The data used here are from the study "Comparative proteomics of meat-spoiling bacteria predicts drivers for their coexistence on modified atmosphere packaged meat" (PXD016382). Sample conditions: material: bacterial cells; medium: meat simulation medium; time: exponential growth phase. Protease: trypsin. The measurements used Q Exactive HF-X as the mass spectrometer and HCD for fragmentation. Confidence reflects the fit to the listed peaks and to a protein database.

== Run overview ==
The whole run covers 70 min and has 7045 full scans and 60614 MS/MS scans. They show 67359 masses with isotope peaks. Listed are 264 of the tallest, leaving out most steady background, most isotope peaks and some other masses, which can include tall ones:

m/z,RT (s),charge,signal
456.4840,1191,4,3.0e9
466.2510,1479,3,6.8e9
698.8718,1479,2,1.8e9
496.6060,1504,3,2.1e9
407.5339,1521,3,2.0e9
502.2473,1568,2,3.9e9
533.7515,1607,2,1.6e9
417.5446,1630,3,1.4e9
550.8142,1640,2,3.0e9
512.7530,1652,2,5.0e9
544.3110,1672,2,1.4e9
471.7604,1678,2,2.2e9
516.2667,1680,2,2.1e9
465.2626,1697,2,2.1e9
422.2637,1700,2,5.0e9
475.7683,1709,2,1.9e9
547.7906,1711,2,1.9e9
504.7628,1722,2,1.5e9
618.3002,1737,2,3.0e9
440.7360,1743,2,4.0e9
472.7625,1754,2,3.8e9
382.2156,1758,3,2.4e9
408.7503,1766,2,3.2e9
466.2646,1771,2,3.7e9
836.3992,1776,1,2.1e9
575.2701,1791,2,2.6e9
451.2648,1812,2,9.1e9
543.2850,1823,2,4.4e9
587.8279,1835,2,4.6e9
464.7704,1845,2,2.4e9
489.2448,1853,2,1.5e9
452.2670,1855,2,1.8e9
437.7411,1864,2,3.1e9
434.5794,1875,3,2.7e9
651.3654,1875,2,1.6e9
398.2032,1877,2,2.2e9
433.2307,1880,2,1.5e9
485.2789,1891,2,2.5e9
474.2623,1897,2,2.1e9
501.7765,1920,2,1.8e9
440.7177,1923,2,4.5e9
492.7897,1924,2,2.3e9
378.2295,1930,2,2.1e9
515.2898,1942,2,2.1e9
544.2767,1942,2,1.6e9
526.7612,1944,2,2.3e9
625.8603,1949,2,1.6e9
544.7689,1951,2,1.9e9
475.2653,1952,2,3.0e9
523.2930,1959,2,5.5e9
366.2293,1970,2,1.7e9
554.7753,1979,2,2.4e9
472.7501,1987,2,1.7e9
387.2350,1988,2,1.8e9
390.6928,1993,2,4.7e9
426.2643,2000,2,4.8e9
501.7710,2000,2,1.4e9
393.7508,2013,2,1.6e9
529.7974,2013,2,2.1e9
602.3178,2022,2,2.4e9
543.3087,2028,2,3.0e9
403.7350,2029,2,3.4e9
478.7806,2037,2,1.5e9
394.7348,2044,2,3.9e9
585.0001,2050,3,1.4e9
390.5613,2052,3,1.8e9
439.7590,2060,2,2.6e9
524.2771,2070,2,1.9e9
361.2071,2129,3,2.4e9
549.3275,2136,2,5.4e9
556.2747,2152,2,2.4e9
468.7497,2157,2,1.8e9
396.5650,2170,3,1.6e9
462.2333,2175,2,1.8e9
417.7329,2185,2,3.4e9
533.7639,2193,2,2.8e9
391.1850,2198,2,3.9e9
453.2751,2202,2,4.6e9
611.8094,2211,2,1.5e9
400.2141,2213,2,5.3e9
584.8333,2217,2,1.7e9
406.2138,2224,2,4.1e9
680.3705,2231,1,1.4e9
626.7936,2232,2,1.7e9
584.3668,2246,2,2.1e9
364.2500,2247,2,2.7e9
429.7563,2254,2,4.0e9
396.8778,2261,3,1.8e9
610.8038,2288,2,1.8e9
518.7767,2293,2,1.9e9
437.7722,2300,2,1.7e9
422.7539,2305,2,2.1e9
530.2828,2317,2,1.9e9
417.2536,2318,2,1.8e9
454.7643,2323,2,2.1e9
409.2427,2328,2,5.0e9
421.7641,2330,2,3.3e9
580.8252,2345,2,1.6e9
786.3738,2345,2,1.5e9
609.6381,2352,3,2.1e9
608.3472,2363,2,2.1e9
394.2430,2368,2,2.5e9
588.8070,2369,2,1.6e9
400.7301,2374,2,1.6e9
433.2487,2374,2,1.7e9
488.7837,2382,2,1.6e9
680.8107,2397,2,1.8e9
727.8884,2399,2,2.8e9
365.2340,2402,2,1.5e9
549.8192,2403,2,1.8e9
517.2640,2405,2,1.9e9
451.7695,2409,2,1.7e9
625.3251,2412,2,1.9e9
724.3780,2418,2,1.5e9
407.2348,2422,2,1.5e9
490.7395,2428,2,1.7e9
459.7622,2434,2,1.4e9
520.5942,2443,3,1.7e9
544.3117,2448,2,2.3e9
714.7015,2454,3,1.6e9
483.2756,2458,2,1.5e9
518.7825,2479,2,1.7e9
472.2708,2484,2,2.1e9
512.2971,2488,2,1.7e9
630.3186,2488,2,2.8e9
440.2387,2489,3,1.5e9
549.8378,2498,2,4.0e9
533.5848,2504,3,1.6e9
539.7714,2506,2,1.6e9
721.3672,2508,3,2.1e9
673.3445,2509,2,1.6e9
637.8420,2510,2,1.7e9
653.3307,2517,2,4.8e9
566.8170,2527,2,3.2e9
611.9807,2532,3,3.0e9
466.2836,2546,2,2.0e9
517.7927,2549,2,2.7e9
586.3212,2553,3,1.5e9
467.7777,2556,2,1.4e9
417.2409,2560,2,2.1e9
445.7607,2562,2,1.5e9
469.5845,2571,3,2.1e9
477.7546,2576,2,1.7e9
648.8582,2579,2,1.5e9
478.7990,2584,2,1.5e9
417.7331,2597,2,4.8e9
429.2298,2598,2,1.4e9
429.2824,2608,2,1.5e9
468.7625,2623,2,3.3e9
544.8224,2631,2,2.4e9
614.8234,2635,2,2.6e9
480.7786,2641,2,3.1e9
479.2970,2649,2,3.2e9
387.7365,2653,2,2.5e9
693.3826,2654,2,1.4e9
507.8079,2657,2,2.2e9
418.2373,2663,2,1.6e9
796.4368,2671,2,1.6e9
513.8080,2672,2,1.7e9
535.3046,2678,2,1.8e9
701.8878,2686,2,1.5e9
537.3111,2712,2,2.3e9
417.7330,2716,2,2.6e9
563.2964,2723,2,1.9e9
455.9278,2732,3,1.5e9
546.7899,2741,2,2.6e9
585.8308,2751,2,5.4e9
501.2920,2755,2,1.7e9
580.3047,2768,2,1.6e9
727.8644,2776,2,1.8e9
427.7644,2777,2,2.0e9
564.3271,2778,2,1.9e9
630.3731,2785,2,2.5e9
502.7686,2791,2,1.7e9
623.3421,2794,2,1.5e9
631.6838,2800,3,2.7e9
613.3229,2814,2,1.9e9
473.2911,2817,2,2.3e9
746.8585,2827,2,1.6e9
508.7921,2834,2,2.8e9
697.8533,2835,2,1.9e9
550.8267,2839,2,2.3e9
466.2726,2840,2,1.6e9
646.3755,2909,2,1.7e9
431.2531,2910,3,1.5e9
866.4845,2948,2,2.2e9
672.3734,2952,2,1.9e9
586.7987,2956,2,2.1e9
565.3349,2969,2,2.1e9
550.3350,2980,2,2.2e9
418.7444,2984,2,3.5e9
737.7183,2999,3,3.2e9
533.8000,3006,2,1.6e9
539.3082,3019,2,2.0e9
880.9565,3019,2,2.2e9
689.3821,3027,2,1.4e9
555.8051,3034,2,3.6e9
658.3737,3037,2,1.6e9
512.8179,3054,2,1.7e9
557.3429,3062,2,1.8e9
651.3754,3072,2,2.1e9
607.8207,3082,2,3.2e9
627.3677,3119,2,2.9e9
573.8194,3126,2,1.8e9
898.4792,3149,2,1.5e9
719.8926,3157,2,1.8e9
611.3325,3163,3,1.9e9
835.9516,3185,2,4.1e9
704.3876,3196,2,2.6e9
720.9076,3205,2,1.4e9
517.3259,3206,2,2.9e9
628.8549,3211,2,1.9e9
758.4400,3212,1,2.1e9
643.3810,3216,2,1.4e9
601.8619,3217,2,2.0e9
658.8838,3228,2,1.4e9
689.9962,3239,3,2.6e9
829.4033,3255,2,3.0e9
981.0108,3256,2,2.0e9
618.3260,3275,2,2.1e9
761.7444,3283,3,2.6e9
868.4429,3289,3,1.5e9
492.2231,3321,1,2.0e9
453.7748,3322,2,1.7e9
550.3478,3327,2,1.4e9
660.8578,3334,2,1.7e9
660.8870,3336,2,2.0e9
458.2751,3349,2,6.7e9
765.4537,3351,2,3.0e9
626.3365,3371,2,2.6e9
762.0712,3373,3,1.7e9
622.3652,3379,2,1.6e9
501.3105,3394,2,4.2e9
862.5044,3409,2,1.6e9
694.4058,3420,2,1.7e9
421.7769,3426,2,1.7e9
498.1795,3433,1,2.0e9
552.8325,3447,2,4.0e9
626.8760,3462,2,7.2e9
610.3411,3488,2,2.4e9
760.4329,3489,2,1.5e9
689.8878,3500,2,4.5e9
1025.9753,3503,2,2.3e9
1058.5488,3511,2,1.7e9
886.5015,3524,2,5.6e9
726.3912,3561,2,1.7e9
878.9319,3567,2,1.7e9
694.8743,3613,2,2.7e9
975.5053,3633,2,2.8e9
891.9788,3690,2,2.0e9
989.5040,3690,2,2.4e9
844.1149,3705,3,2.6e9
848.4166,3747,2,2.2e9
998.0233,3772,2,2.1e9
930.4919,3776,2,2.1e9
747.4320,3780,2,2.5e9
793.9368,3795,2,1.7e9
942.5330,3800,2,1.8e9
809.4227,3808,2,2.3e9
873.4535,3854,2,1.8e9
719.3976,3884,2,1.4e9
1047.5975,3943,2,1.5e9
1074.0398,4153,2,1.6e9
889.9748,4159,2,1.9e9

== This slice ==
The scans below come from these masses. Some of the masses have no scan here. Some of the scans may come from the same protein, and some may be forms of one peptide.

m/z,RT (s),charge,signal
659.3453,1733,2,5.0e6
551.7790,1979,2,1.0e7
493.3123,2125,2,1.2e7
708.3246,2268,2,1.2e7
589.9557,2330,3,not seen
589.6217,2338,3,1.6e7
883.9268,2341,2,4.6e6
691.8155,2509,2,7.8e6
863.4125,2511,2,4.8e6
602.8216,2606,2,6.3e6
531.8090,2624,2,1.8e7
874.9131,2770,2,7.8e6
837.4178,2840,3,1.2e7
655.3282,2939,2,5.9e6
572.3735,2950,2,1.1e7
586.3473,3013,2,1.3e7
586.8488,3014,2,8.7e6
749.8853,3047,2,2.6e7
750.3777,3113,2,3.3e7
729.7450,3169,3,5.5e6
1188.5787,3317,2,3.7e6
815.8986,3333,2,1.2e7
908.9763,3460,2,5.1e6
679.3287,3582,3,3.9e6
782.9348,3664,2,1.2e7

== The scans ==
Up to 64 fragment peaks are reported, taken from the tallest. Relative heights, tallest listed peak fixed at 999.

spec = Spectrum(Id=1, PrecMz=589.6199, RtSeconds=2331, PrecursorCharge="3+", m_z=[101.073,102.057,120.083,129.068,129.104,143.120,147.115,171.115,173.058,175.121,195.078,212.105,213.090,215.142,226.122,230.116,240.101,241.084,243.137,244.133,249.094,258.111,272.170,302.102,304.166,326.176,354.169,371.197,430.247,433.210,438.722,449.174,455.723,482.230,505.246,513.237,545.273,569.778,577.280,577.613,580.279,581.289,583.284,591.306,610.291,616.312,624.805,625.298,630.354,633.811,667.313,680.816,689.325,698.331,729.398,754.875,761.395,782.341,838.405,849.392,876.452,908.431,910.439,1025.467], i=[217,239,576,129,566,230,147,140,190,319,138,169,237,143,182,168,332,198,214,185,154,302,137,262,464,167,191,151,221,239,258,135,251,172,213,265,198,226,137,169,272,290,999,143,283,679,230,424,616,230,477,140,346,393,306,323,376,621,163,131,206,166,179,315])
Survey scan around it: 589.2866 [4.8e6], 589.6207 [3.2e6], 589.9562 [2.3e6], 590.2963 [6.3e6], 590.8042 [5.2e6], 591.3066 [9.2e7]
Best match: QEIEQIDKDSFEER isolated at M+1 (near certain)
Source protein: DUF3013 family protein (C122C_1592, A0ABP2BAG4)
Annotation: 101.07 [a1] | 102.06 [immonium E] | 120.08 [immonium F] | 175.12 [y1] | 215.14 [internal EI-28] | 230.12 [a2] | 240.10 [b2-18] | 241.08 [b2-17] | 243.14 [internal EI] | 244.13 [internal DK] | 258.11 [b2] | 304.17 [y2] | 354.17 [b3-17] | 371.20 [b3] | 433.21 [y3] | 455.72 [y7^2+] | 482.23 [b4-18] | 513.24 [y8^2+] | 569.78 [y9^2+] | 580.28 [y4] | 583.28 [prec-18^3+] | 610.29 [b5-18] | 624.81 [y10-18^2+] | 625.30 [y10-17^2+] | 633.81 [y10^2+] | 667.31 [y5] | 689.33 [y11-18^2+] | 698.33 [y11^2+] | 754.88 [y12^2+] | 782.34 [y6] | 838.41 [b7-18] | 910.44 [y7] | 1025.47 [y8]

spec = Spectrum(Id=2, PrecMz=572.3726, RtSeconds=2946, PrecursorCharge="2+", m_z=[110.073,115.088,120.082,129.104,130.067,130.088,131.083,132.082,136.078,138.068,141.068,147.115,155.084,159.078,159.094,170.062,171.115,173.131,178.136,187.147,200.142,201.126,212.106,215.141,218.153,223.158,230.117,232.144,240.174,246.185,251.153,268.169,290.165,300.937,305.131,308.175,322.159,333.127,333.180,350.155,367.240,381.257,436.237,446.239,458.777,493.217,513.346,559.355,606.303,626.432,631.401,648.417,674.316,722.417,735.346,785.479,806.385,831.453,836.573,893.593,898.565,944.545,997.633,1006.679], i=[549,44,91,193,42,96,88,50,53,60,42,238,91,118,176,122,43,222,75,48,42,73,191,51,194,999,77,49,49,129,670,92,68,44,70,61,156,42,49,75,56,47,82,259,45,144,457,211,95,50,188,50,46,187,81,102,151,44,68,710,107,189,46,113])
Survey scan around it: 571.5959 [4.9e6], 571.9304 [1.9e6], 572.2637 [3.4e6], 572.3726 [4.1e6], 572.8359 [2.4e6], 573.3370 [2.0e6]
Best match: HIGPLLPGIVK (near certain)
Source protein: 4-aminobutyrate aminotransferase (C122C_1960, A0A9Q3SUY0)
Annotation: 110.07 [immonium H] | 129.10 [y1-18] | 130.09 [y1-17] | 147.12 [y1] | 155.08 [internal GP] | 171.12 [internal IG] | 223.16 [a2] | 246.19 [y2] | 251.15 [b2] | 268.17 [internal IGP] | 290.17 [b3-18] | 308.18 [b3] | 367.24 [internal PGIV] | 381.26 [internal IGPL] | 513.35 [y5] | 626.43 [y6] | 631.40 [b6] | 785.48 [b8] | 836.57 [y8] | 893.59 [y9] | 898.57 [b9] | 997.63 [b10] | 1006.68 [y10]

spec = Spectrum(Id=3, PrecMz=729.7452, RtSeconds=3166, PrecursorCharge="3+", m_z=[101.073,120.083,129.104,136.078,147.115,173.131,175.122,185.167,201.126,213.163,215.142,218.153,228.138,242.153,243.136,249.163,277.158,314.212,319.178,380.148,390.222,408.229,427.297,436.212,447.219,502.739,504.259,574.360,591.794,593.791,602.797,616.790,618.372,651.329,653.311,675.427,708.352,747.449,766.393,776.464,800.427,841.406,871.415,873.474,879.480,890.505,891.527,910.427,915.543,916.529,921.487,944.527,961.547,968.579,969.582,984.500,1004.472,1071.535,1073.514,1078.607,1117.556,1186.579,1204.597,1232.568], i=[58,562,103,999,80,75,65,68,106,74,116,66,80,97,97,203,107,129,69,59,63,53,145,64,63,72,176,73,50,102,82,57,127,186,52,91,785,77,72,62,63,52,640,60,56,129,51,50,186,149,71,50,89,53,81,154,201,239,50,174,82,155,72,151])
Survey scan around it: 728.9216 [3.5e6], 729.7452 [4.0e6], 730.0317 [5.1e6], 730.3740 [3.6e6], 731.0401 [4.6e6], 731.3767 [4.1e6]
Best match: KLIQYTPAYFANTTTAALAK isolated at M+1 (very likely)
Source protein: 4-aminobutyrate aminotransferase (C122C_1960, A0A9Q3SUY0)
Annotation: 101.07 [immonium Q] | 120.08 [immonium F] | 129.10 [y1-18] | 136.08 [immonium Y] | 147.12 [y1] | 201.13 [y2-17] | 218.15 [y2] | 314.21 [y3-17] | 574.36 [y6] | 747.45 [b6] | 776.46 [y8] | 873.47 [y9-17] | 890.51 [y9] | 915.54 [b8] | 961.55 [y10] | 1078.61 [b9]

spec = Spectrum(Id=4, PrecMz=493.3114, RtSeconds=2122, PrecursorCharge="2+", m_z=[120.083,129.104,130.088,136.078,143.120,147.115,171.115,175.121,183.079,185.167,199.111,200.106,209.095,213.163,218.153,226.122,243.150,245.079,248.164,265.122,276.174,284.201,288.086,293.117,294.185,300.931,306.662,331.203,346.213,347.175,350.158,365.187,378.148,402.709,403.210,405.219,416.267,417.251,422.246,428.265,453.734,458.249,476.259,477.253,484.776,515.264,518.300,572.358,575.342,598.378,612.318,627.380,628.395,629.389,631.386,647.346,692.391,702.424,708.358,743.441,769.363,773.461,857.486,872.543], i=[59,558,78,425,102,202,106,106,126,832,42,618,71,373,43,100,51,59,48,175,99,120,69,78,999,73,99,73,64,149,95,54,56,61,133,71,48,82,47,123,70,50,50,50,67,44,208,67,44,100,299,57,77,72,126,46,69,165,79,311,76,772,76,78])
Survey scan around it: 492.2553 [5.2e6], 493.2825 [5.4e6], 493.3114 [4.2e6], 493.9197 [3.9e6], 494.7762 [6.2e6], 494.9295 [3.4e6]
Best match: IVAAITAQAK (near certain)
Source protein: 4-aminobutyrate aminotransferase (C122C_1960, A0A9Q3SUY0)
Annotation: 129.10 [y1-18] | 130.09 [y1-17] | 147.12 [y1] | 185.17 [a2] | 213.16 [b2] | 218.15 [y2] | 284.20 [b3] | 346.21 [y3] | 417.25 [y4] | 518.30 [y5] | 631.39 [y6] | 702.42 [y7] | 773.46 [y8]

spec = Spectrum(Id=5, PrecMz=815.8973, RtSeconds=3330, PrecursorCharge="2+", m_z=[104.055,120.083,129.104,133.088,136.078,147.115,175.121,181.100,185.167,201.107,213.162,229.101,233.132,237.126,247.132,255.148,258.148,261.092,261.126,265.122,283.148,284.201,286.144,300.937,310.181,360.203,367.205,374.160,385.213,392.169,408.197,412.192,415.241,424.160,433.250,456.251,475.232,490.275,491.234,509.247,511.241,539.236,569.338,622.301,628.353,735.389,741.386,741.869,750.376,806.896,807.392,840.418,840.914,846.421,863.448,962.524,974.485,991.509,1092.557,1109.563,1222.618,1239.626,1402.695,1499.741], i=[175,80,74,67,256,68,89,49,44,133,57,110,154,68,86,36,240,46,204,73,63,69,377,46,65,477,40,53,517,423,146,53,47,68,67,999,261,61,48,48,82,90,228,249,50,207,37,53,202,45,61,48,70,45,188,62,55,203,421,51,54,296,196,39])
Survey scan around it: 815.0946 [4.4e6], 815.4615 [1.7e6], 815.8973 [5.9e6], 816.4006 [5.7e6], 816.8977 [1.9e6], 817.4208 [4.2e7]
Best match: MPYFTQQLFN[Deamidated]GQR (near certain)
Source protein: DUF3013 family protein (C122C_1592, A0ABP2BAG4)
Annotation: 104.06 [immonium M] | 120.08 [immonium F] | 136.08 [immonium Y] | 175.12 [y1] | 201.11 [a2] | 229.10 [b2] | 233.13 [internal PY-28] | 261.13 [internal PY] | 360.20 [y3] | 374.16 [b3-18] | 392.17 [b3] | 408.20 [internal PYF] | 412.19 [internal YFT] | 475.23 [y4] | 509.25 [internal PYFT] | 511.24 [a4] | 539.24 [b4] | 622.30 [y5] | 735.39 [y6] | 741.87 [y12-17^2+] | 750.38 [y12^2+] | 806.90 [prec-18^2+] | 807.39 [prec-17^2+] | 846.42 [y7-17] | 863.45 [y7] | 974.49 [y8-17] | 991.51 [y8] | 1092.56 [y9] | 1239.63 [y10] | 1402.70 [y11] | 1499.74 [y12]

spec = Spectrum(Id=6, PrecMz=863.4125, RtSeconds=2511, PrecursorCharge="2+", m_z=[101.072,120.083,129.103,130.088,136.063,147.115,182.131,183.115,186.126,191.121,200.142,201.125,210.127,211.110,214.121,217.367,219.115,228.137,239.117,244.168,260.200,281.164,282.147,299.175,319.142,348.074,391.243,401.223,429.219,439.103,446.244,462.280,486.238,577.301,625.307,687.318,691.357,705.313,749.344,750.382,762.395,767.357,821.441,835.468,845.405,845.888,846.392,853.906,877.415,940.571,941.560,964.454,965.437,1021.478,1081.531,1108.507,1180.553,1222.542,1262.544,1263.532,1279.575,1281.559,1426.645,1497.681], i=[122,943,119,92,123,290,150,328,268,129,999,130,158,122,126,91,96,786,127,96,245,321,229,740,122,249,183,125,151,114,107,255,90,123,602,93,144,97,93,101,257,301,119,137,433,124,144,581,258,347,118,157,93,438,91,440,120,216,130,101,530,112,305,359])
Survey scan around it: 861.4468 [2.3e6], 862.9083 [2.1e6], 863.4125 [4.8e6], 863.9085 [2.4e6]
Best match: QVAFGNSGSDANDAMIK isolated at M+1 (near certain)
Source protein: 4-aminobutyrate aminotransferase (C122C_1960, A0A9Q3SUY0)
Annotation: 101.07 [a1] | 120.08 [immonium F] | 129.10 [y1-18] | 130.09 [y1-17] | 147.12 [y1] | 191.12 [internal AF-28] | 200.14 [a2] | 210.13 [b2-18] | 211.11 [b2-17] | 219.12 [internal AF] | 228.14 [b2] | 260.20 [y2] | 281.16 [b3-18] | 282.15 [b3-17] | 299.18 [b3] | 319.14 [internal FGN] | 391.24 [y3] | 429.22 [b4-17] | 446.24 [b4] | 462.28 [y4] | 486.24 [b5-17] | 687.32 [b7-17] | 691.36 [y6] | 705.31 [y14-17^2+] | 749.34 [y15^2+] | 762.40 [y7] | 853.91 [prec-18^2+] | 877.42 [y8] | 964.45 [y9] | 1021.48 [y10] | 1108.51 [y11] | 1222.54 [y12] | 1262.54 [y13-17] | 1263.53 [b13] | 1279.58 [y13] | 1426.65 [y14] | 1497.68 [y15]

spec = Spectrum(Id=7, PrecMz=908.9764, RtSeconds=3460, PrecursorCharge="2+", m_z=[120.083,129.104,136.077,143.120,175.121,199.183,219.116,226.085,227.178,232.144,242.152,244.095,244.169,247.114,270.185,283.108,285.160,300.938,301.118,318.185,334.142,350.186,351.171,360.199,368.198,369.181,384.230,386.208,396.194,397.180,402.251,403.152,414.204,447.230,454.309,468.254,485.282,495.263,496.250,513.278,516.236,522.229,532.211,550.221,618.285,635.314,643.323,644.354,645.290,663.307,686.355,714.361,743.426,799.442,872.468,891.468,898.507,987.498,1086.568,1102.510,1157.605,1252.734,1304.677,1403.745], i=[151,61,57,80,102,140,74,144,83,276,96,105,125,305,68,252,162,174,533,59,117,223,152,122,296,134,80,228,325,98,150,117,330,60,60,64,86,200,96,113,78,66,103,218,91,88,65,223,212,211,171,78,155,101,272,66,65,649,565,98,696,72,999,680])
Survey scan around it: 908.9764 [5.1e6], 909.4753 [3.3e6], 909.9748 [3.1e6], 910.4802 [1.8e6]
Best match: ENGIVFAVDEVNQGLGR (near certain)
Source protein: 4-aminobutyrate aminotransferase (C122C_1960, A0A9Q3SUY0)
Annotation: 120.08 [immonium F] | 175.12 [y1] | 219.12 [internal FA] | 226.09 [b2-18] | 232.14 [y2] | 244.10 [b2] | 270.19 [internal GIV] | 283.11 [b3-18] | 285.16 [internal NGI] | 301.12 [b3] | 318.19 [internal VFA] | 384.23 [internal NGIV] | 386.21 [a4] | 396.19 [b4-18] | 397.18 [b4-17] | 402.25 [y4] | 414.20 [b4] | 485.28 [a5] | 495.26 [b5-18] | 496.25 [b5-17] | 513.28 [b5] | 643.32 [b6-17] | 644.35 [y6] | 714.36 [b7-17] | 743.43 [y7] | 872.47 [y8] | 987.50 [y9] | 1086.57 [y10] | 1157.61 [y11] | 1304.68 [y12] | 1403.75 [y13]

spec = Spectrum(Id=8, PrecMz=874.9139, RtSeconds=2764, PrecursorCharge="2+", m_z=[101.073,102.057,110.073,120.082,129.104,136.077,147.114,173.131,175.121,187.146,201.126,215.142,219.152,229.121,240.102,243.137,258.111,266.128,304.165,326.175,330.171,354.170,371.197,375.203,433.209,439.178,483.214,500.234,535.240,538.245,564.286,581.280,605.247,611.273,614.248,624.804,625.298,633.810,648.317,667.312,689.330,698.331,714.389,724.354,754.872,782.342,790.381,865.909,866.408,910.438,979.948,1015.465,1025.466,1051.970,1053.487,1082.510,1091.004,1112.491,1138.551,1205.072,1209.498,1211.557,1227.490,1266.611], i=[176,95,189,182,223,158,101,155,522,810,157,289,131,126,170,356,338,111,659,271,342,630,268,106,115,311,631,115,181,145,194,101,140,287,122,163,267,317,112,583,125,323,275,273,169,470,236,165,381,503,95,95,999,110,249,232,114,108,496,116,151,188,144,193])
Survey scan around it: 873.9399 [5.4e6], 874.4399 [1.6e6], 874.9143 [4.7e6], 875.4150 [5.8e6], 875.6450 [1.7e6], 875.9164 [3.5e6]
Best match: [Gln->pyro-Glu]-QEIEQIDKDSFEER (near certain)
Source protein: DUF3013 family protein (C122C_1592, A0ABP2BAG4)
Annotation: 101.07 [immonium Q] | 102.06 [immonium E] | 120.08 [immonium F] | 175.12 [y1] | 201.13 [internal ID-28] | 215.14 [internal EI-28] | 229.12 [internal ID] | 240.10 [internal EQ-18] | 243.14 [internal EI] | 258.11 [internal EQ] | 304.17 [y2] | 326.18 [a3] | 354.17 [b3] | 371.20 [internal IEQ] | 433.21 [y3] | 483.21 [b4] | 611.27 [b5] | 624.80 [y10-18^2+] | 625.30 [y10-17^2+] | 633.81 [y10^2+] | 667.31 [y5] | 689.33 [y11-18^2+] | 698.33 [y11^2+] | 724.35 [b6] | 754.87 [y12^2+] | 782.34 [y6] | 865.91 [prec-18^2+] | 866.41 [prec-17^2+] | 910.44 [y7] | 1025.47 [y8] | 1082.51 [b9] | 1138.55 [y9] | 1266.61 [y10]
Likely interfering peptide: DWHVVSEETFENEK (2+), giving 147.11 [y1] | 439.18 [b3] | 538.25 [b4] | 1112.49 [y9] | 1211.56 [y10]

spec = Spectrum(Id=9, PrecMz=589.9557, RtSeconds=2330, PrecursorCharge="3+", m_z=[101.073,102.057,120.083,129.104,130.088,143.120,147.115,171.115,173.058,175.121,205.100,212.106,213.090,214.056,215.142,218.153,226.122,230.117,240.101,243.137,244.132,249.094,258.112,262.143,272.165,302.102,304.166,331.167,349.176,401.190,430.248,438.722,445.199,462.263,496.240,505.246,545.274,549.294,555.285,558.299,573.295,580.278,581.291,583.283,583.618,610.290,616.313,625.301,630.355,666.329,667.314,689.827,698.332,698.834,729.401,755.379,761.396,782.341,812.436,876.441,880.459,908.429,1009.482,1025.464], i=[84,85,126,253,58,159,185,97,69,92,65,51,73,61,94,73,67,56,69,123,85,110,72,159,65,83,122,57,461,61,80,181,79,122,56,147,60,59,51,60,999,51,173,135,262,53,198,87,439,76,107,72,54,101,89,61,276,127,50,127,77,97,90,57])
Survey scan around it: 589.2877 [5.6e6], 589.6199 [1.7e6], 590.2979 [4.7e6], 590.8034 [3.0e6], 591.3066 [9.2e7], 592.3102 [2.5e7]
Best match: QEIEQIDKDSFEER isolated at M+2 (near certain)
Source protein: DUF3013 family protein (C122C_1592, A0ABP2BAG4)
Annotation: 101.07 [a1] | 102.06 [immonium E] | 120.08 [immonium F] | 175.12 [y1] | 230.12 [a2] | 240.10 [b2-18] | 258.11 [b2] | 304.17 [y2] | 580.28 [y4] | 583.28 [prec-18^3+] | 583.62 [prec-18^3+ isotope] | 610.29 [b5-18] | 625.30 [y10-17^2+] | 667.31 [y5] | 698.33 [y11^2+] | 698.83 [y11^2+ isotope] | 782.34 [y6] | 1025.46 [y8]

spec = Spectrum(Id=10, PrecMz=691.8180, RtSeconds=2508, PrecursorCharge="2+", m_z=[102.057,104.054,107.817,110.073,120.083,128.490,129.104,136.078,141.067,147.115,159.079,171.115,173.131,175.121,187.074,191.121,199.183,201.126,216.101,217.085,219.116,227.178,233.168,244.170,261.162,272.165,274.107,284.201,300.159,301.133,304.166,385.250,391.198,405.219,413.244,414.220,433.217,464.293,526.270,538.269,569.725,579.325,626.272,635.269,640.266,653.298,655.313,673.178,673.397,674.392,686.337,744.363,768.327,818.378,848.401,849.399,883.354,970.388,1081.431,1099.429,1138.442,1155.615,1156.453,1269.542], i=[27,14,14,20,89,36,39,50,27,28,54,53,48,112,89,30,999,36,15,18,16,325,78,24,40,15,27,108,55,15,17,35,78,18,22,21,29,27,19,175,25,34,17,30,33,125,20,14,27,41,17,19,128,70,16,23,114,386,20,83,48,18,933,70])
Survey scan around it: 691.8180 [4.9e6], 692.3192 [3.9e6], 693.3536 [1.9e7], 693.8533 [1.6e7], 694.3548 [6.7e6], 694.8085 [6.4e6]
Best match: LLGESDDDFSER (near certain)
Source protein: 4-aminobutyrate aminotransferase (C122C_1960, A0A9Q3SUY0)
Annotation: 102.06 [immonium E] | 120.08 [immonium F] | 159.08 [internal GE-28] | 171.12 [internal LG] | 175.12 [y1] | 187.07 [internal GE] | 199.18 [a2] | 217.09 [internal ES] | 227.18 [b2] | 274.11 [internal GES] | 284.20 [b3] | 300.16 [internal LGE] | 304.17 [y2] | 385.25 [a4] | 391.20 [y3] | 413.24 [b4] | 538.27 [y4] | 569.73 [y10-18^2+] | 626.27 [y11-18^2+] | 635.27 [y11^2+] | 653.30 [y5] | 768.33 [y6] | 883.35 [y7] | 970.39 [y8] | 1081.43 [y9-18] | 1099.43 [y9] | 1138.44 [y10-18] | 1156.45 [y10] | 1269.54 [y11]

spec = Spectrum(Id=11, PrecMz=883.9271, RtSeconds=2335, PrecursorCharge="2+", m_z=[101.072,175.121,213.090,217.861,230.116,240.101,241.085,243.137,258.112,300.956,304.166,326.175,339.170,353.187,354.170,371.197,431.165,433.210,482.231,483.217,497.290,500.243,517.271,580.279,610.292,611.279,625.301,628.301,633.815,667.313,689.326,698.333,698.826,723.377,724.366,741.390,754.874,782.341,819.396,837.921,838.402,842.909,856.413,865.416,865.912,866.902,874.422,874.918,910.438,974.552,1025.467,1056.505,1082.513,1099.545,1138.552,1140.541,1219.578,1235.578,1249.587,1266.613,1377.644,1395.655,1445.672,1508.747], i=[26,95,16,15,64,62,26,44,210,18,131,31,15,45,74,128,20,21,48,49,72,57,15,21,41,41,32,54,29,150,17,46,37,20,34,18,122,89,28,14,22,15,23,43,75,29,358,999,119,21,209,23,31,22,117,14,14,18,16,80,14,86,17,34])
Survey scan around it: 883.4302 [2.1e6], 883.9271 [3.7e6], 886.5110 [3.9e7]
Best match: QEIEQIDKDSFEER isolated at M+1 (near certain)
Source protein: DUF3013 family protein (C122C_1592, A0ABP2BAG4)
Annotation: 101.07 [a1] | 175.12 [y1] | 230.12 [a2] | 240.10 [b2-18] | 241.09 [b2-17] | 243.14 [internal EI] | 258.11 [b2] | 304.17 [y2] | 353.19 [b3-18] | 354.17 [b3-17] | 371.20 [b3] | 433.21 [y3] | 482.23 [b4-18] | 483.22 [b4-17] | 500.24 [b4] | 580.28 [y4] | 610.29 [b5-18] | 611.28 [b5-17] | 625.30 [y10-17^2+] | 628.30 [b5] | 633.82 [y10^2+] | 667.31 [y5] | 689.33 [y11-18^2+] | 698.33 [y11^2+] | 723.38 [b6-18] | 724.37 [b6-17] | 741.39 [b6] | 754.87 [y12^2+] | 782.34 [y6] | 819.40 [y13^2+] | 838.40 [b7-18] | 856.41 [b7] | 874.42 [prec-18^2+] | 874.92 [prec-17^2+] | 910.44 [y7] | 1025.47 [y8] | 1082.51 [b9-17] | 1099.55 [b9] | 1138.55 [y9] | 1249.59 [y10-17] | 1266.61 [y10] | 1377.64 [y11-18] | 1395.66 [y11] | 1445.67 [b12-17] | 1508.75 [y12]

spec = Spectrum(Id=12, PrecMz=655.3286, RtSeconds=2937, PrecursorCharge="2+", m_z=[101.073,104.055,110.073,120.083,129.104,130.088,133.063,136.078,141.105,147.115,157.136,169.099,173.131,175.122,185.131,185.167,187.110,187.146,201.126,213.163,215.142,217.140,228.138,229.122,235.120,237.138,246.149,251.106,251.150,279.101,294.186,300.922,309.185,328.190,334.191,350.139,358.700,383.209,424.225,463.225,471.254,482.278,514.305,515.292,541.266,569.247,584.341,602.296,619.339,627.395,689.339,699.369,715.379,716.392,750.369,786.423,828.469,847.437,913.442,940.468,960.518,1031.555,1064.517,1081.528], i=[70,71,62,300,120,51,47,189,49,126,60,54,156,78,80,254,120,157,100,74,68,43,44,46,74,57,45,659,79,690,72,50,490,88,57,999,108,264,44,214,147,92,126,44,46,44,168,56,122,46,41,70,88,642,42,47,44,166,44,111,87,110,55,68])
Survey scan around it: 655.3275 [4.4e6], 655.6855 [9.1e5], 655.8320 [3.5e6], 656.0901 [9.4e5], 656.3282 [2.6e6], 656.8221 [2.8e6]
Best match: DYALMPHVHIN (near certain)
Source protein: DUF3013 family protein (C122C_1592, A0ABP2BAG4)
Annotation: 104.06 [immonium M] | 110.07 [immonium H] | 133.06 [y1] | 136.08 [immonium Y] | 157.14 [internal AL-28] | 185.13 [internal AL] | 228.14 [y2-18] | 229.12 [y2-17] | 235.12 [internal PH] | 237.14 [internal HV] | 246.15 [y2] | 251.11 [a2] | 279.10 [b2] | 334.19 [internal PHV] | 350.14 [b3] | 358.70 [y6^2+] | 383.21 [y3] | 424.23 [y7^2+] | 463.23 [b4] | 471.25 [internal PHVH] | 482.28 [y4] | 584.34 [internal PHVHI] | 619.34 [y5] | 699.37 [y6-17] | 716.39 [y6] | 847.44 [y7] | 960.52 [y8] | 1031.56 [y9] | 1064.52 [b9]

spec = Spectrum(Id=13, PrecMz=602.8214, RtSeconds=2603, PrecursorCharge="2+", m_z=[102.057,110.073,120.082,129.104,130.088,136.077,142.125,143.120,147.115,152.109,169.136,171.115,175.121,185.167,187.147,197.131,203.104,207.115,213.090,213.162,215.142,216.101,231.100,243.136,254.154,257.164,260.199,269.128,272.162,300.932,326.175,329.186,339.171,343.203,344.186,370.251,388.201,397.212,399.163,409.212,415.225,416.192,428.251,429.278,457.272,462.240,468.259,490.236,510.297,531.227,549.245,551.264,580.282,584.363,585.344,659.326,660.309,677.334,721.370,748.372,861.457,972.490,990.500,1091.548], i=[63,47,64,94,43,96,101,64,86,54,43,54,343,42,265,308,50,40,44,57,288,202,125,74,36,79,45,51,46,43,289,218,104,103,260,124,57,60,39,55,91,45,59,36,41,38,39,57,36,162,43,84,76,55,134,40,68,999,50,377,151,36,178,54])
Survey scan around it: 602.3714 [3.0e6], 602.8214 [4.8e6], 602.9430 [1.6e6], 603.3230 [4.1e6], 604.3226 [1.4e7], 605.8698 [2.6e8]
Best match: LTELAPGNFDK (near certain)
Source protein: 4-aminobutyrate aminotransferase (C122C_1960, A0A9Q3SUY0)
Annotation: 102.06 [immonium E] | 120.08 [immonium F] | 129.10 [y1-18] | 130.09 [y1-17] | 147.12 [y1] | 187.15 [a2] | 197.13 [b2-18] | 203.10 [internal TE-28] | 213.09 [internal TE-18] | 215.14 [b2] | 231.10 [internal TE] | 243.14 [internal EL] | 269.13 [internal PGN] | 326.18 [b3-18] | 339.17 [y6^2+] | 344.19 [b3] | 409.21 [y3] | 415.23 [internal TELA] | 429.28 [a4] | 457.27 [b4] | 510.30 [b5-18] | 531.23 [internal PGNFD] | 580.28 [y5] | 659.33 [y6-18] | 660.31 [y6-17] | 677.33 [y6] | 748.37 [y7] | 861.46 [y8] | 972.49 [y9-18] | 990.50 [y9] | 1091.55 [y10]

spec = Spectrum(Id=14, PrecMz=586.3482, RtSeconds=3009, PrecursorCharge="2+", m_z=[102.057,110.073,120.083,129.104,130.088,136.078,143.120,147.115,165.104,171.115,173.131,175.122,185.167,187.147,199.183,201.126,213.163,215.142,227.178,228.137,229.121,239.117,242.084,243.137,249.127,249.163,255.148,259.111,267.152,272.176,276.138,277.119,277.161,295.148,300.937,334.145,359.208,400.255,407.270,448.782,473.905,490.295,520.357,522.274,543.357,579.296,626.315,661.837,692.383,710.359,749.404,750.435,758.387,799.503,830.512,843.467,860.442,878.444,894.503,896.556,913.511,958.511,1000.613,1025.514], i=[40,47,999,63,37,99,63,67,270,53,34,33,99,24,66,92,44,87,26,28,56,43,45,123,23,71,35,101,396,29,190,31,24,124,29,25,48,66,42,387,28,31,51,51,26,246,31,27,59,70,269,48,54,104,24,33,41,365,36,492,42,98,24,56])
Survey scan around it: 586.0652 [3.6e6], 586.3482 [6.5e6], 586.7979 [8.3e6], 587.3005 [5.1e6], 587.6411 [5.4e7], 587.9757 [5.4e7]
Best match: FQPPLVITEK (very likely)
Source protein: 4-aminobutyrate aminotransferase (C122C_1960, A0A9Q3SUY0)
Annotation: 102.06 [immonium E] | 120.08 [immonium F] | 129.10 [y1-18] | 130.09 [y1-17] | 147.12 [y1] | 259.11 [b2-17] | 276.14 [b2] | 400.26 [y7^2+] | 407.27 [internal PPLV] | 448.78 [y8^2+] | 490.30 [y4] | 520.36 [internal PPLVI] | 799.50 [y7] | 896.56 [y8]
Likely interfering peptide: FFEGLGYSPR (2+), giving 175.12 [y1] | 272.18 [y2] | 295.15 [b2] | 359.21 [y3] | 522.27 [y4] | 579.30 [y5] | 692.38 [y6] | 749.40 [y7] | 878.44 [y8] | 1025.51 [y9]

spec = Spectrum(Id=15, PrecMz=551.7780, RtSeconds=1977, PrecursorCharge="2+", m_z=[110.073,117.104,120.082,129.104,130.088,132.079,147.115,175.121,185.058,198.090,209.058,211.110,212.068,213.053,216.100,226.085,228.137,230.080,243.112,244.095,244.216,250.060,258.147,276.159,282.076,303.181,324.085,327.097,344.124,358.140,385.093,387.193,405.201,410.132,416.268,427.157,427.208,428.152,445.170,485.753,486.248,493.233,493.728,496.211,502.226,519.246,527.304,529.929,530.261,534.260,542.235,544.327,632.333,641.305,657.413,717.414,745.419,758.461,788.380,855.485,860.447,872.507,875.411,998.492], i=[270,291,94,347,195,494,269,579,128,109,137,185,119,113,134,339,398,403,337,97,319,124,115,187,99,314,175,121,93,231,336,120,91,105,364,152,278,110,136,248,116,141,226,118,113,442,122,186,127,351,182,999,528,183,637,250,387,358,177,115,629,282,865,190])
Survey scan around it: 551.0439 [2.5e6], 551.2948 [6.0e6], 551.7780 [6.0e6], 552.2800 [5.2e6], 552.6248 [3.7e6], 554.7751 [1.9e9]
Best match: NQDILNEEK (near certain)
Source protein: 4-aminobutyrate aminotransferase (C122C_1960, A0A9Q3SUY0)
Annotation: 129.10 [y1-18] | 130.09 [y1-17] | 147.12 [y1] | 226.09 [b2-17] | 243.11 [b2] | 258.15 [y2-18] | 276.16 [y2] | 358.14 [b3] | 387.19 [y3-18] | 405.20 [y3] | 485.75 [y8-18^2+] | 486.25 [y8-17^2+] | 502.23 [y4-17] | 519.25 [y4] | 632.33 [y5] | 745.42 [y6] | 860.45 [y7]
Likely interfering peptide: DNNTIQIQR (2+), giving 175.12 [y1] | 230.08 [b2] | 303.18 [y2] | 344.12 [b3] | 416.27 [y3] | 445.17 [b4] | 544.33 [y4] | 657.41 [y5] | 758.46 [y6] | 872.51 [y7]

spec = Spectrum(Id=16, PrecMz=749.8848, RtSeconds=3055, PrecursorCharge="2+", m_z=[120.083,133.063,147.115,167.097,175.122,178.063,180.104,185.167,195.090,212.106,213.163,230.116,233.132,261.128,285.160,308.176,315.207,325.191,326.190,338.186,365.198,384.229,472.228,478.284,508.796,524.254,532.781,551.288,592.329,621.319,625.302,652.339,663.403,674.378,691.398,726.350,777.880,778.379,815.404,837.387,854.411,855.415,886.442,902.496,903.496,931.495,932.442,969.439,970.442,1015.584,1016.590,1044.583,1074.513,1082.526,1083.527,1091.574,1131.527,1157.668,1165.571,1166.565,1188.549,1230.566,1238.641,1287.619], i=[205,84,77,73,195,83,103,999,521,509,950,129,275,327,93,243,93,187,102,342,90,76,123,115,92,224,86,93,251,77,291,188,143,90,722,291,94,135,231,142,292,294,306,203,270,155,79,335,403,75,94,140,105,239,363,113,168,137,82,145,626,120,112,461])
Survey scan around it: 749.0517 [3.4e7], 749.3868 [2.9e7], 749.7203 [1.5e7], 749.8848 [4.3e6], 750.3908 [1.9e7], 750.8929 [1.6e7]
Best match: PYFTQQLFNGQR (very likely)
Source protein: DUF3013 family protein (C122C_1592, A0ABP2BAG4)
Annotation: 120.08 [immonium F] | 175.12 [y1] | 233.13 [a2] | 261.13 [b2] | 621.32 [y5] | 1091.57 [y9] | 1238.64 [y10]
Likely interfering peptide: GHIGLNVPNIM[Oxidation]LDQTTGEYR (3+), giving 195.09 [b2] | 308.18 [b3] | 338.19 [y2] | 365.20 [b4] | 478.28 [b5] | 524.25 [y4] | 592.33 [b6] | 625.30 [y5] | 691.40 [b7] | 726.35 [y6] | 854.41 [y7] | 902.50 [b9] | 969.44 [y8] | 1015.58 [b10] | 1082.53 [y9]

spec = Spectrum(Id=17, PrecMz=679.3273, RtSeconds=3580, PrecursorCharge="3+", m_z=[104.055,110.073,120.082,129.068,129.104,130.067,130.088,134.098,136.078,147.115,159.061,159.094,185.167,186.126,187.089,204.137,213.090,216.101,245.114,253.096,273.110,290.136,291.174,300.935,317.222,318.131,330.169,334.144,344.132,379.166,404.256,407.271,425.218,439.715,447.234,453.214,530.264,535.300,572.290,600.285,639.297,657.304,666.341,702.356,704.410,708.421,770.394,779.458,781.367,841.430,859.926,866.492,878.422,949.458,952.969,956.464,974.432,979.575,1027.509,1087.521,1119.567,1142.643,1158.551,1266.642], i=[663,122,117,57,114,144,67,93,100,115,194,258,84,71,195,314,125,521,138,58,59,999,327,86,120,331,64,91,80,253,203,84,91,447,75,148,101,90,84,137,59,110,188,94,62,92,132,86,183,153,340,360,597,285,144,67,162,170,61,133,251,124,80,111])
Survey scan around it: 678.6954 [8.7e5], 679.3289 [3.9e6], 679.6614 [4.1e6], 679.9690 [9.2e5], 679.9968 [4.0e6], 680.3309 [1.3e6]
Best match: MWSIDHFGIAPDMMSIGK (near certain)
Source protein: 4-aminobutyrate aminotransferase (C122C_1960, A0A9Q3SUY0)
Annotation: 104.06 [immonium M] | 110.07 [immonium H] | 120.08 [immonium F] | 129.10 [y1-18] | 130.09 [y1-17] | 147.12 [y1] | 159.09 [immonium W] | 186.13 [y2-18] | 204.14 [y2] | 213.09 [internal PD] | 253.10 [internal DH] | 290.14 [a2] | 317.22 [y3] | 318.13 [b2] | 344.13 [internal PDM] | 404.26 [y4] | 439.72 [y8^2+] | 453.21 [internal SIDH] | 535.30 [y5] | 666.34 [y6] | 702.36 [y13^2+] | 781.37 [y7] | 859.93 [y16^2+] | 878.42 [y8] | 949.46 [y9] | 952.97 [y17^2+] | 974.43 [b8] | 1087.52 [b9] | 1119.57 [y11] | 1158.55 [b10] | 1266.64 [y12]

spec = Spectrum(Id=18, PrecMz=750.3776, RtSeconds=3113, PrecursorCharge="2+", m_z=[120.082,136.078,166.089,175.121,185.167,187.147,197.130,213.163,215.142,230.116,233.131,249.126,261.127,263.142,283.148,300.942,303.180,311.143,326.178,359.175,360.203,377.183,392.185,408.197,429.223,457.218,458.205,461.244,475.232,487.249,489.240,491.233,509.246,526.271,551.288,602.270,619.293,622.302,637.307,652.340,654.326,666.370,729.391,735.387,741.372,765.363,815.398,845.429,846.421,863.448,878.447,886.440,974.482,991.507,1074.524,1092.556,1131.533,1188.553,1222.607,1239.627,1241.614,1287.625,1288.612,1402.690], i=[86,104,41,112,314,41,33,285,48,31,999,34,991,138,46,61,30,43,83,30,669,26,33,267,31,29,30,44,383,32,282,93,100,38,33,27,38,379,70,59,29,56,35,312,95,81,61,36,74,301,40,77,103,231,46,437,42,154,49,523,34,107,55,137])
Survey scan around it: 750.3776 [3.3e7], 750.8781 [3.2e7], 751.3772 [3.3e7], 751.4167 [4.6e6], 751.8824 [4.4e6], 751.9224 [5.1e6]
Compared with scan 16, the neutral mass is about 0.99 Da heavier. Shared peaks include scan 16's b2 and y1. Shifted by that mass: that scan's y5 to 622.30, y9 to 1092.56, y10 to 1239.63.
Best match: PYFTQQLFN[Deamidated]GQR (near certain)
Source protein: DUF3013 family protein (C122C_1592, A0ABP2BAG4)
Annotation: 120.08 [immonium F] | 136.08 [immonium Y] | 175.12 [y1] | 230.12 [internal TQ] | 233.13 [a2] | 249.13 [internal FT] | 261.13 [b2] | 283.15 [internal YF-28] | 303.18 [y2] | 311.14 [internal YF] | 359.18 [internal FTQ-18] | 360.20 [y3] | 377.18 [internal FTQ] | 408.20 [b3] | 457.22 [y4-18] | 458.21 [y4-17] | 475.23 [y4] | 491.23 [b4-18] | 509.25 [b4] | 619.29 [b5-18] | 622.30 [y5] | 637.31 [b5] | 735.39 [y6] | 741.37 [prec-18^2+] | 765.36 [b6] | 846.42 [y7-17] | 863.45 [y7] | 878.45 [b7] | 974.48 [y8-17] | 991.51 [y8] | 1092.56 [y9] | 1222.61 [y10-17] | 1239.63 [y10] | 1402.69 [y11]

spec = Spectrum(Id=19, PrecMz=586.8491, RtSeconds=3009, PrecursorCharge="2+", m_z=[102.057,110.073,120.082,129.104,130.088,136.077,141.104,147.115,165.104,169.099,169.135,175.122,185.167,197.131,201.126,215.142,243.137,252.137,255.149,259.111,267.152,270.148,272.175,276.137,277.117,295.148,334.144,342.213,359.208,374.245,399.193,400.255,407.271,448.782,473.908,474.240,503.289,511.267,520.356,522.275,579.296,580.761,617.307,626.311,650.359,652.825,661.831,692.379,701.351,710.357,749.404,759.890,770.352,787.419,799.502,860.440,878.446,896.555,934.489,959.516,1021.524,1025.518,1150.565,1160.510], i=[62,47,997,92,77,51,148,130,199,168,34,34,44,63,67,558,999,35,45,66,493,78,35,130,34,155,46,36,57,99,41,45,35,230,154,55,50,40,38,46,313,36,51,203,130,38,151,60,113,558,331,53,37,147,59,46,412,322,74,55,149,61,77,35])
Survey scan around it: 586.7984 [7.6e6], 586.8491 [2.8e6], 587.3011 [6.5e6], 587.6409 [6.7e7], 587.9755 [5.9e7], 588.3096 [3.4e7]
Best match: FQPPLVITEK isolated at M+1 (toss-up)
Source protein: 4-aminobutyrate aminotransferase (C122C_1960, A0A9Q3SUY0), if the peptide is right
Annotation: 102.06 [immonium E] | 120.08 [immonium F] | 129.10 [y1-18] | 130.09 [y1-17] | 147.12 [y1] | 259.11 [b2-17] | 276.14 [b2] | 400.26 [y7^2+] | 407.27 [internal PPLV] | 448.78 [y8^2+] | 520.36 [internal PPLVI] | 799.50 [y7] | 896.56 [y8]

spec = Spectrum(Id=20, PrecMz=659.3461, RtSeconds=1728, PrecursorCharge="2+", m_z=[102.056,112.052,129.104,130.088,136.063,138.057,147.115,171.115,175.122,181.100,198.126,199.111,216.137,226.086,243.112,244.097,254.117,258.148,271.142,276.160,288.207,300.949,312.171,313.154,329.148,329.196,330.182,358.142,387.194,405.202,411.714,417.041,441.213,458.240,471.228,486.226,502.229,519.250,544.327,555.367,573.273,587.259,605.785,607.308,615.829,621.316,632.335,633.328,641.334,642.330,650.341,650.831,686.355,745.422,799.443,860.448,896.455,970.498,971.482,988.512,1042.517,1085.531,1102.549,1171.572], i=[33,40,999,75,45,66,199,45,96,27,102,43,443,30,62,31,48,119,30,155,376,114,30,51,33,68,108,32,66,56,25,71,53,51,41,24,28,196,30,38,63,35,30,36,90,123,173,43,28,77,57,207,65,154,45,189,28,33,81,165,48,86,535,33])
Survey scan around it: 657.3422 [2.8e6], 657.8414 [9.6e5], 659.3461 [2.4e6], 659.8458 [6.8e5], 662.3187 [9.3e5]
Against scan 15, the neutral mass is about 215.14 Da heavier. Recurring here: that scan's y1, y2, y3, y4, y5, y6 and y7. Shifted by that mass: scan 15's b2 to 458.24 (b4 here), b3 to 573.27 (b5 here).
Best match: SKNQDILNEEK (near certain)
Source protein: 4-aminobutyrate aminotransferase (C122C_1960, A0A9Q3SUY0)
Annotation: 102.06 [immonium E] | 129.10 [y1-18] | 130.09 [y1-17] | 147.12 [y1] | 198.13 [b2-18] | 199.11 [b2-17] | 216.14 [b2] | 243.11 [internal NQ] | 244.10 [internal QD] | 258.15 [y2-18] | 276.16 [y2] | 312.17 [b3-18] | 313.15 [b3-17] | 330.18 [b3] | 358.14 [internal NQD] | 387.19 [y3-18] | 405.20 [y3] | 441.21 [b4-17] | 458.24 [b4] | 471.23 [internal NQDI] | 486.23 [internal LNEE] | 502.23 [y4-17] | 519.25 [y4] | 573.27 [b5] | 607.31 [y10-17^2+] | 615.83 [y10^2+] | 632.34 [y5] | 650.34 [prec-18^2+] | 650.83 [prec-17^2+] | 686.36 [b6] | 745.42 [y6] | 799.44 [b7] | 860.45 [y7] | 896.46 [b8-17] | 970.50 [y8-18] | 971.48 [y8-17] | 988.51 [y8] | 1042.52 [b9] | 1085.53 [y9-17] | 1102.55 [y9] | 1171.57 [b10]

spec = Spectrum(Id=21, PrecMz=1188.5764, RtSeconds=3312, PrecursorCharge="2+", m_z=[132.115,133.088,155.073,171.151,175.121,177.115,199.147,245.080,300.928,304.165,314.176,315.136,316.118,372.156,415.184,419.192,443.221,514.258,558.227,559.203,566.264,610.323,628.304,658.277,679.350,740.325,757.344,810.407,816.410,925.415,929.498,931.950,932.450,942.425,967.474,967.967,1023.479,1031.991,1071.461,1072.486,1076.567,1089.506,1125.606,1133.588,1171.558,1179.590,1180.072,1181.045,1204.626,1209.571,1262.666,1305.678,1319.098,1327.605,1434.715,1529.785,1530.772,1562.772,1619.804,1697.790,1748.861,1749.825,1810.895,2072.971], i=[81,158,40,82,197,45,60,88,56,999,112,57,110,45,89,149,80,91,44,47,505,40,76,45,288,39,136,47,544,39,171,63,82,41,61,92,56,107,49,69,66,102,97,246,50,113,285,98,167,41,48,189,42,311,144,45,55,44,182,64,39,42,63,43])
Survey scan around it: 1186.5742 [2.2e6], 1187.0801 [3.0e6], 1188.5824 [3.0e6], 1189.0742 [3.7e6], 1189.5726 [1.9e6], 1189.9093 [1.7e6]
Best match: VVDEANEGQETAGFIHIFDER (near certain)
Source protein: DUF3013 family protein (C122C_1592, A0ABP2BAG4)
Annotation: 171.15 [a2] | 175.12 [y1] | 199.15 [b2] | 245.08 [internal DE] | 304.17 [y2] | 314.18 [b3] | 315.14 [internal EAN] | 316.12 [internal DEA] | 372.16 [internal ANEG] | 419.19 [y3] | 443.22 [b4] | 514.26 [b5] | 566.26 [y4] | 628.30 [b6] | 679.35 [y5] | 740.33 [b7-17] | 757.34 [b7] | 810.41 [y14^2+] | 816.41 [y6] | 929.50 [y7] | 931.95 [y16^2+] | 932.45 [y16^2+ isotope] | 942.43 [b9] | 967.47 [y17^2+] | 967.97 [y17^2+ isotope] | 1023.48 [y18-17^2+] | 1031.99 [y18^2+] | 1076.57 [y8] | 1089.51 [y19^2+] | 1133.59 [y9] | 1180.07 [prec-17^2+] | 1204.63 [y10] | 1305.68 [y11] | 1434.72 [y12] | 1562.77 [y13] | 1619.80 [y14] | 1697.79 [b16] | 1748.86 [y15] | 1810.90 [b17] | 2072.97 [b19]

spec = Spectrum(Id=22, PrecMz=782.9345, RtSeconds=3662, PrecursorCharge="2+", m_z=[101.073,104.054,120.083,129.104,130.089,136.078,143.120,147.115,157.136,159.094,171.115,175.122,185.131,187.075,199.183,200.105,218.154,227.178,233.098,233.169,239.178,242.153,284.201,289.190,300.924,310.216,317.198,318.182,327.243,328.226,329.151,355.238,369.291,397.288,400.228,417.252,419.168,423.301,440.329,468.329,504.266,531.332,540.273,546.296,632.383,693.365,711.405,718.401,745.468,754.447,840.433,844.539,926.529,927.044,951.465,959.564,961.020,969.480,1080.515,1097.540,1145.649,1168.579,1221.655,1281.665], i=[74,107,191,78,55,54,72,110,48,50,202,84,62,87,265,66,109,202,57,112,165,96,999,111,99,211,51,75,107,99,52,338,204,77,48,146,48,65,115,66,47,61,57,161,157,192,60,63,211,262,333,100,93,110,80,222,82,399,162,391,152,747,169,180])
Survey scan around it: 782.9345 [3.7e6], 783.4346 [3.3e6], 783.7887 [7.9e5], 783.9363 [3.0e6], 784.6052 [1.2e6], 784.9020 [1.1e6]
Best match: LGLLAQEFFEQAAK (near certain)
Source protein: 4-aminobutyrate aminotransferase (C122C_1960, A0A9Q3SUY0)
Annotation: 101.07 [immonium Q] | 120.08 [immonium F] | 129.10 [y1-18] | 130.09 [y1-17] | 143.12 [a2] | 147.12 [y1] | 157.14 [internal LA-28] | 171.12 [b2] | 185.13 [internal LA] | 200.11 [internal AQ] | 218.15 [y2] | 284.20 [b3] | 289.19 [y3] | 329.15 [internal AQE] | 355.24 [internal GLLA] | 369.29 [a4] | 397.29 [b4] | 400.23 [y4-17] | 417.25 [y4] | 440.33 [a5] | 468.33 [b5] | 540.27 [y9-18^2+] | 546.30 [y5] | 693.37 [y6] | 840.43 [y7] | 951.47 [y8-18] | 969.48 [y8] | 1080.52 [y9-17] | 1097.54 [y9] | 1168.58 [y10] | 1281.67 [y11]
Likely interfering peptide: LITVPTVSTTIPHDVLGVWGGGK (3+), giving 227.18 [b2] | 318.18 [y4] | 328.23 [b3] | 504.27 [y5] | 1221.66 [y12]

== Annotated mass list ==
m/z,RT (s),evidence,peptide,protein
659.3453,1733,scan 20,SKNQDILNEEK,4-aminobutyrate aminotransferase (A0A9Q3SUY0)
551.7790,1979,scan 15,NQDILNEEK,4-aminobutyrate aminotransferase (A0A9Q3SUY0)
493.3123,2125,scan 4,IVAAITAQAK,4-aminobutyrate aminotransferase (A0A9Q3SUY0)
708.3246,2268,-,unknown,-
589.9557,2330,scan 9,QEIEQIDKDSFEER isolated at M+2,DUF3013 family protein (A0ABP2BAG4)
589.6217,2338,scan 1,QEIEQIDKDSFEER isolated at M+1,DUF3013 family protein (A0ABP2BAG4)
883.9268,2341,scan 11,QEIEQIDKDSFEER isolated at M+1,DUF3013 family protein (A0ABP2BAG4)
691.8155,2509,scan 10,LLGESDDDFSER,4-aminobutyrate aminotransferase (A0A9Q3SUY0)
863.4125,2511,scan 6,QVAFGNSGSDANDAMIK isolated at M+1,4-aminobutyrate aminotransferase (A0A9Q3SUY0)
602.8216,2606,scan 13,LTELAPGNFDK,4-aminobutyrate aminotransferase (A0A9Q3SUY0)
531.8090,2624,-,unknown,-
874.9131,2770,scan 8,[Gln->pyro-Glu]-QEIEQIDKDSFEER,DUF3013 family protein (A0ABP2BAG4)
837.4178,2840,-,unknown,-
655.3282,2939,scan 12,DYALMPHVHIN,DUF3013 family protein (A0ABP2BAG4)
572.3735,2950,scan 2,HIGPLLPGIVK,4-aminobutyrate aminotransferase (A0A9Q3SUY0)
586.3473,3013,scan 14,FQPPLVITEK,4-aminobutyrate aminotransferase (A0A9Q3SUY0)
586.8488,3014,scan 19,FQPPLVITEK isolated at M+1 (only a guess),"4-aminobutyrate aminotransferase (A0A9Q3SUY0), if the peptide is right"
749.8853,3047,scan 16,PYFTQQLFNGQR,DUF3013 family protein (A0ABP2BAG4)
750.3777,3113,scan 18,PYFTQQLFN[Deamidated]GQR,DUF3013 family protein (A0ABP2BAG4)
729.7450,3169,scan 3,KLIQYTPAYFANTTTAALAK isolated at M+1,4-aminobutyrate aminotransferase (A0A9Q3SUY0)
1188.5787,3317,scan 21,VVDEANEGQETAGFIHIFDER,DUF3013 family protein (A0ABP2BAG4)
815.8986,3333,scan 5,MPYFTQQLFN[Deamidated]GQR,DUF3013 family protein (A0ABP2BAG4)
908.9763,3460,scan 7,ENGIVFAVDEVNQGLGR,4-aminobutyrate aminotransferase (A0A9Q3SUY0)
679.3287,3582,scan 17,MWSIDHFGIAPDMMSIGK,4-aminobutyrate aminotransferase (A0A9Q3SUY0)
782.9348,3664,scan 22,LGLLAQEFFEQAAK,4-aminobutyrate aminotransferase (A0A9Q3SUY0)

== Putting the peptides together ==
- Scans 1, 5, 8, 9, 11, 12, 16, 18 and 21: 5 peptides of DUF3013 family protein (C122C_1592, A0ABP2BAG4). These scans cover residues 1-13, 19-39, 100-110 and 118-131 of its 180 residues.
- Scans 2, 3, 4, 6, 7, 10, 13, 14, 15, 17, 20 and 22: 12 peptides of 4-aminobutyrate aminotransferase (C122C_1960, A0A9Q3SUY0). These scans cover residues 2-12, 63-92, 94-121, 159-169, 179-190, 239-255, 259-276, 335-348 and 403-412 of its 444 residues. Scan 19 may belong here too.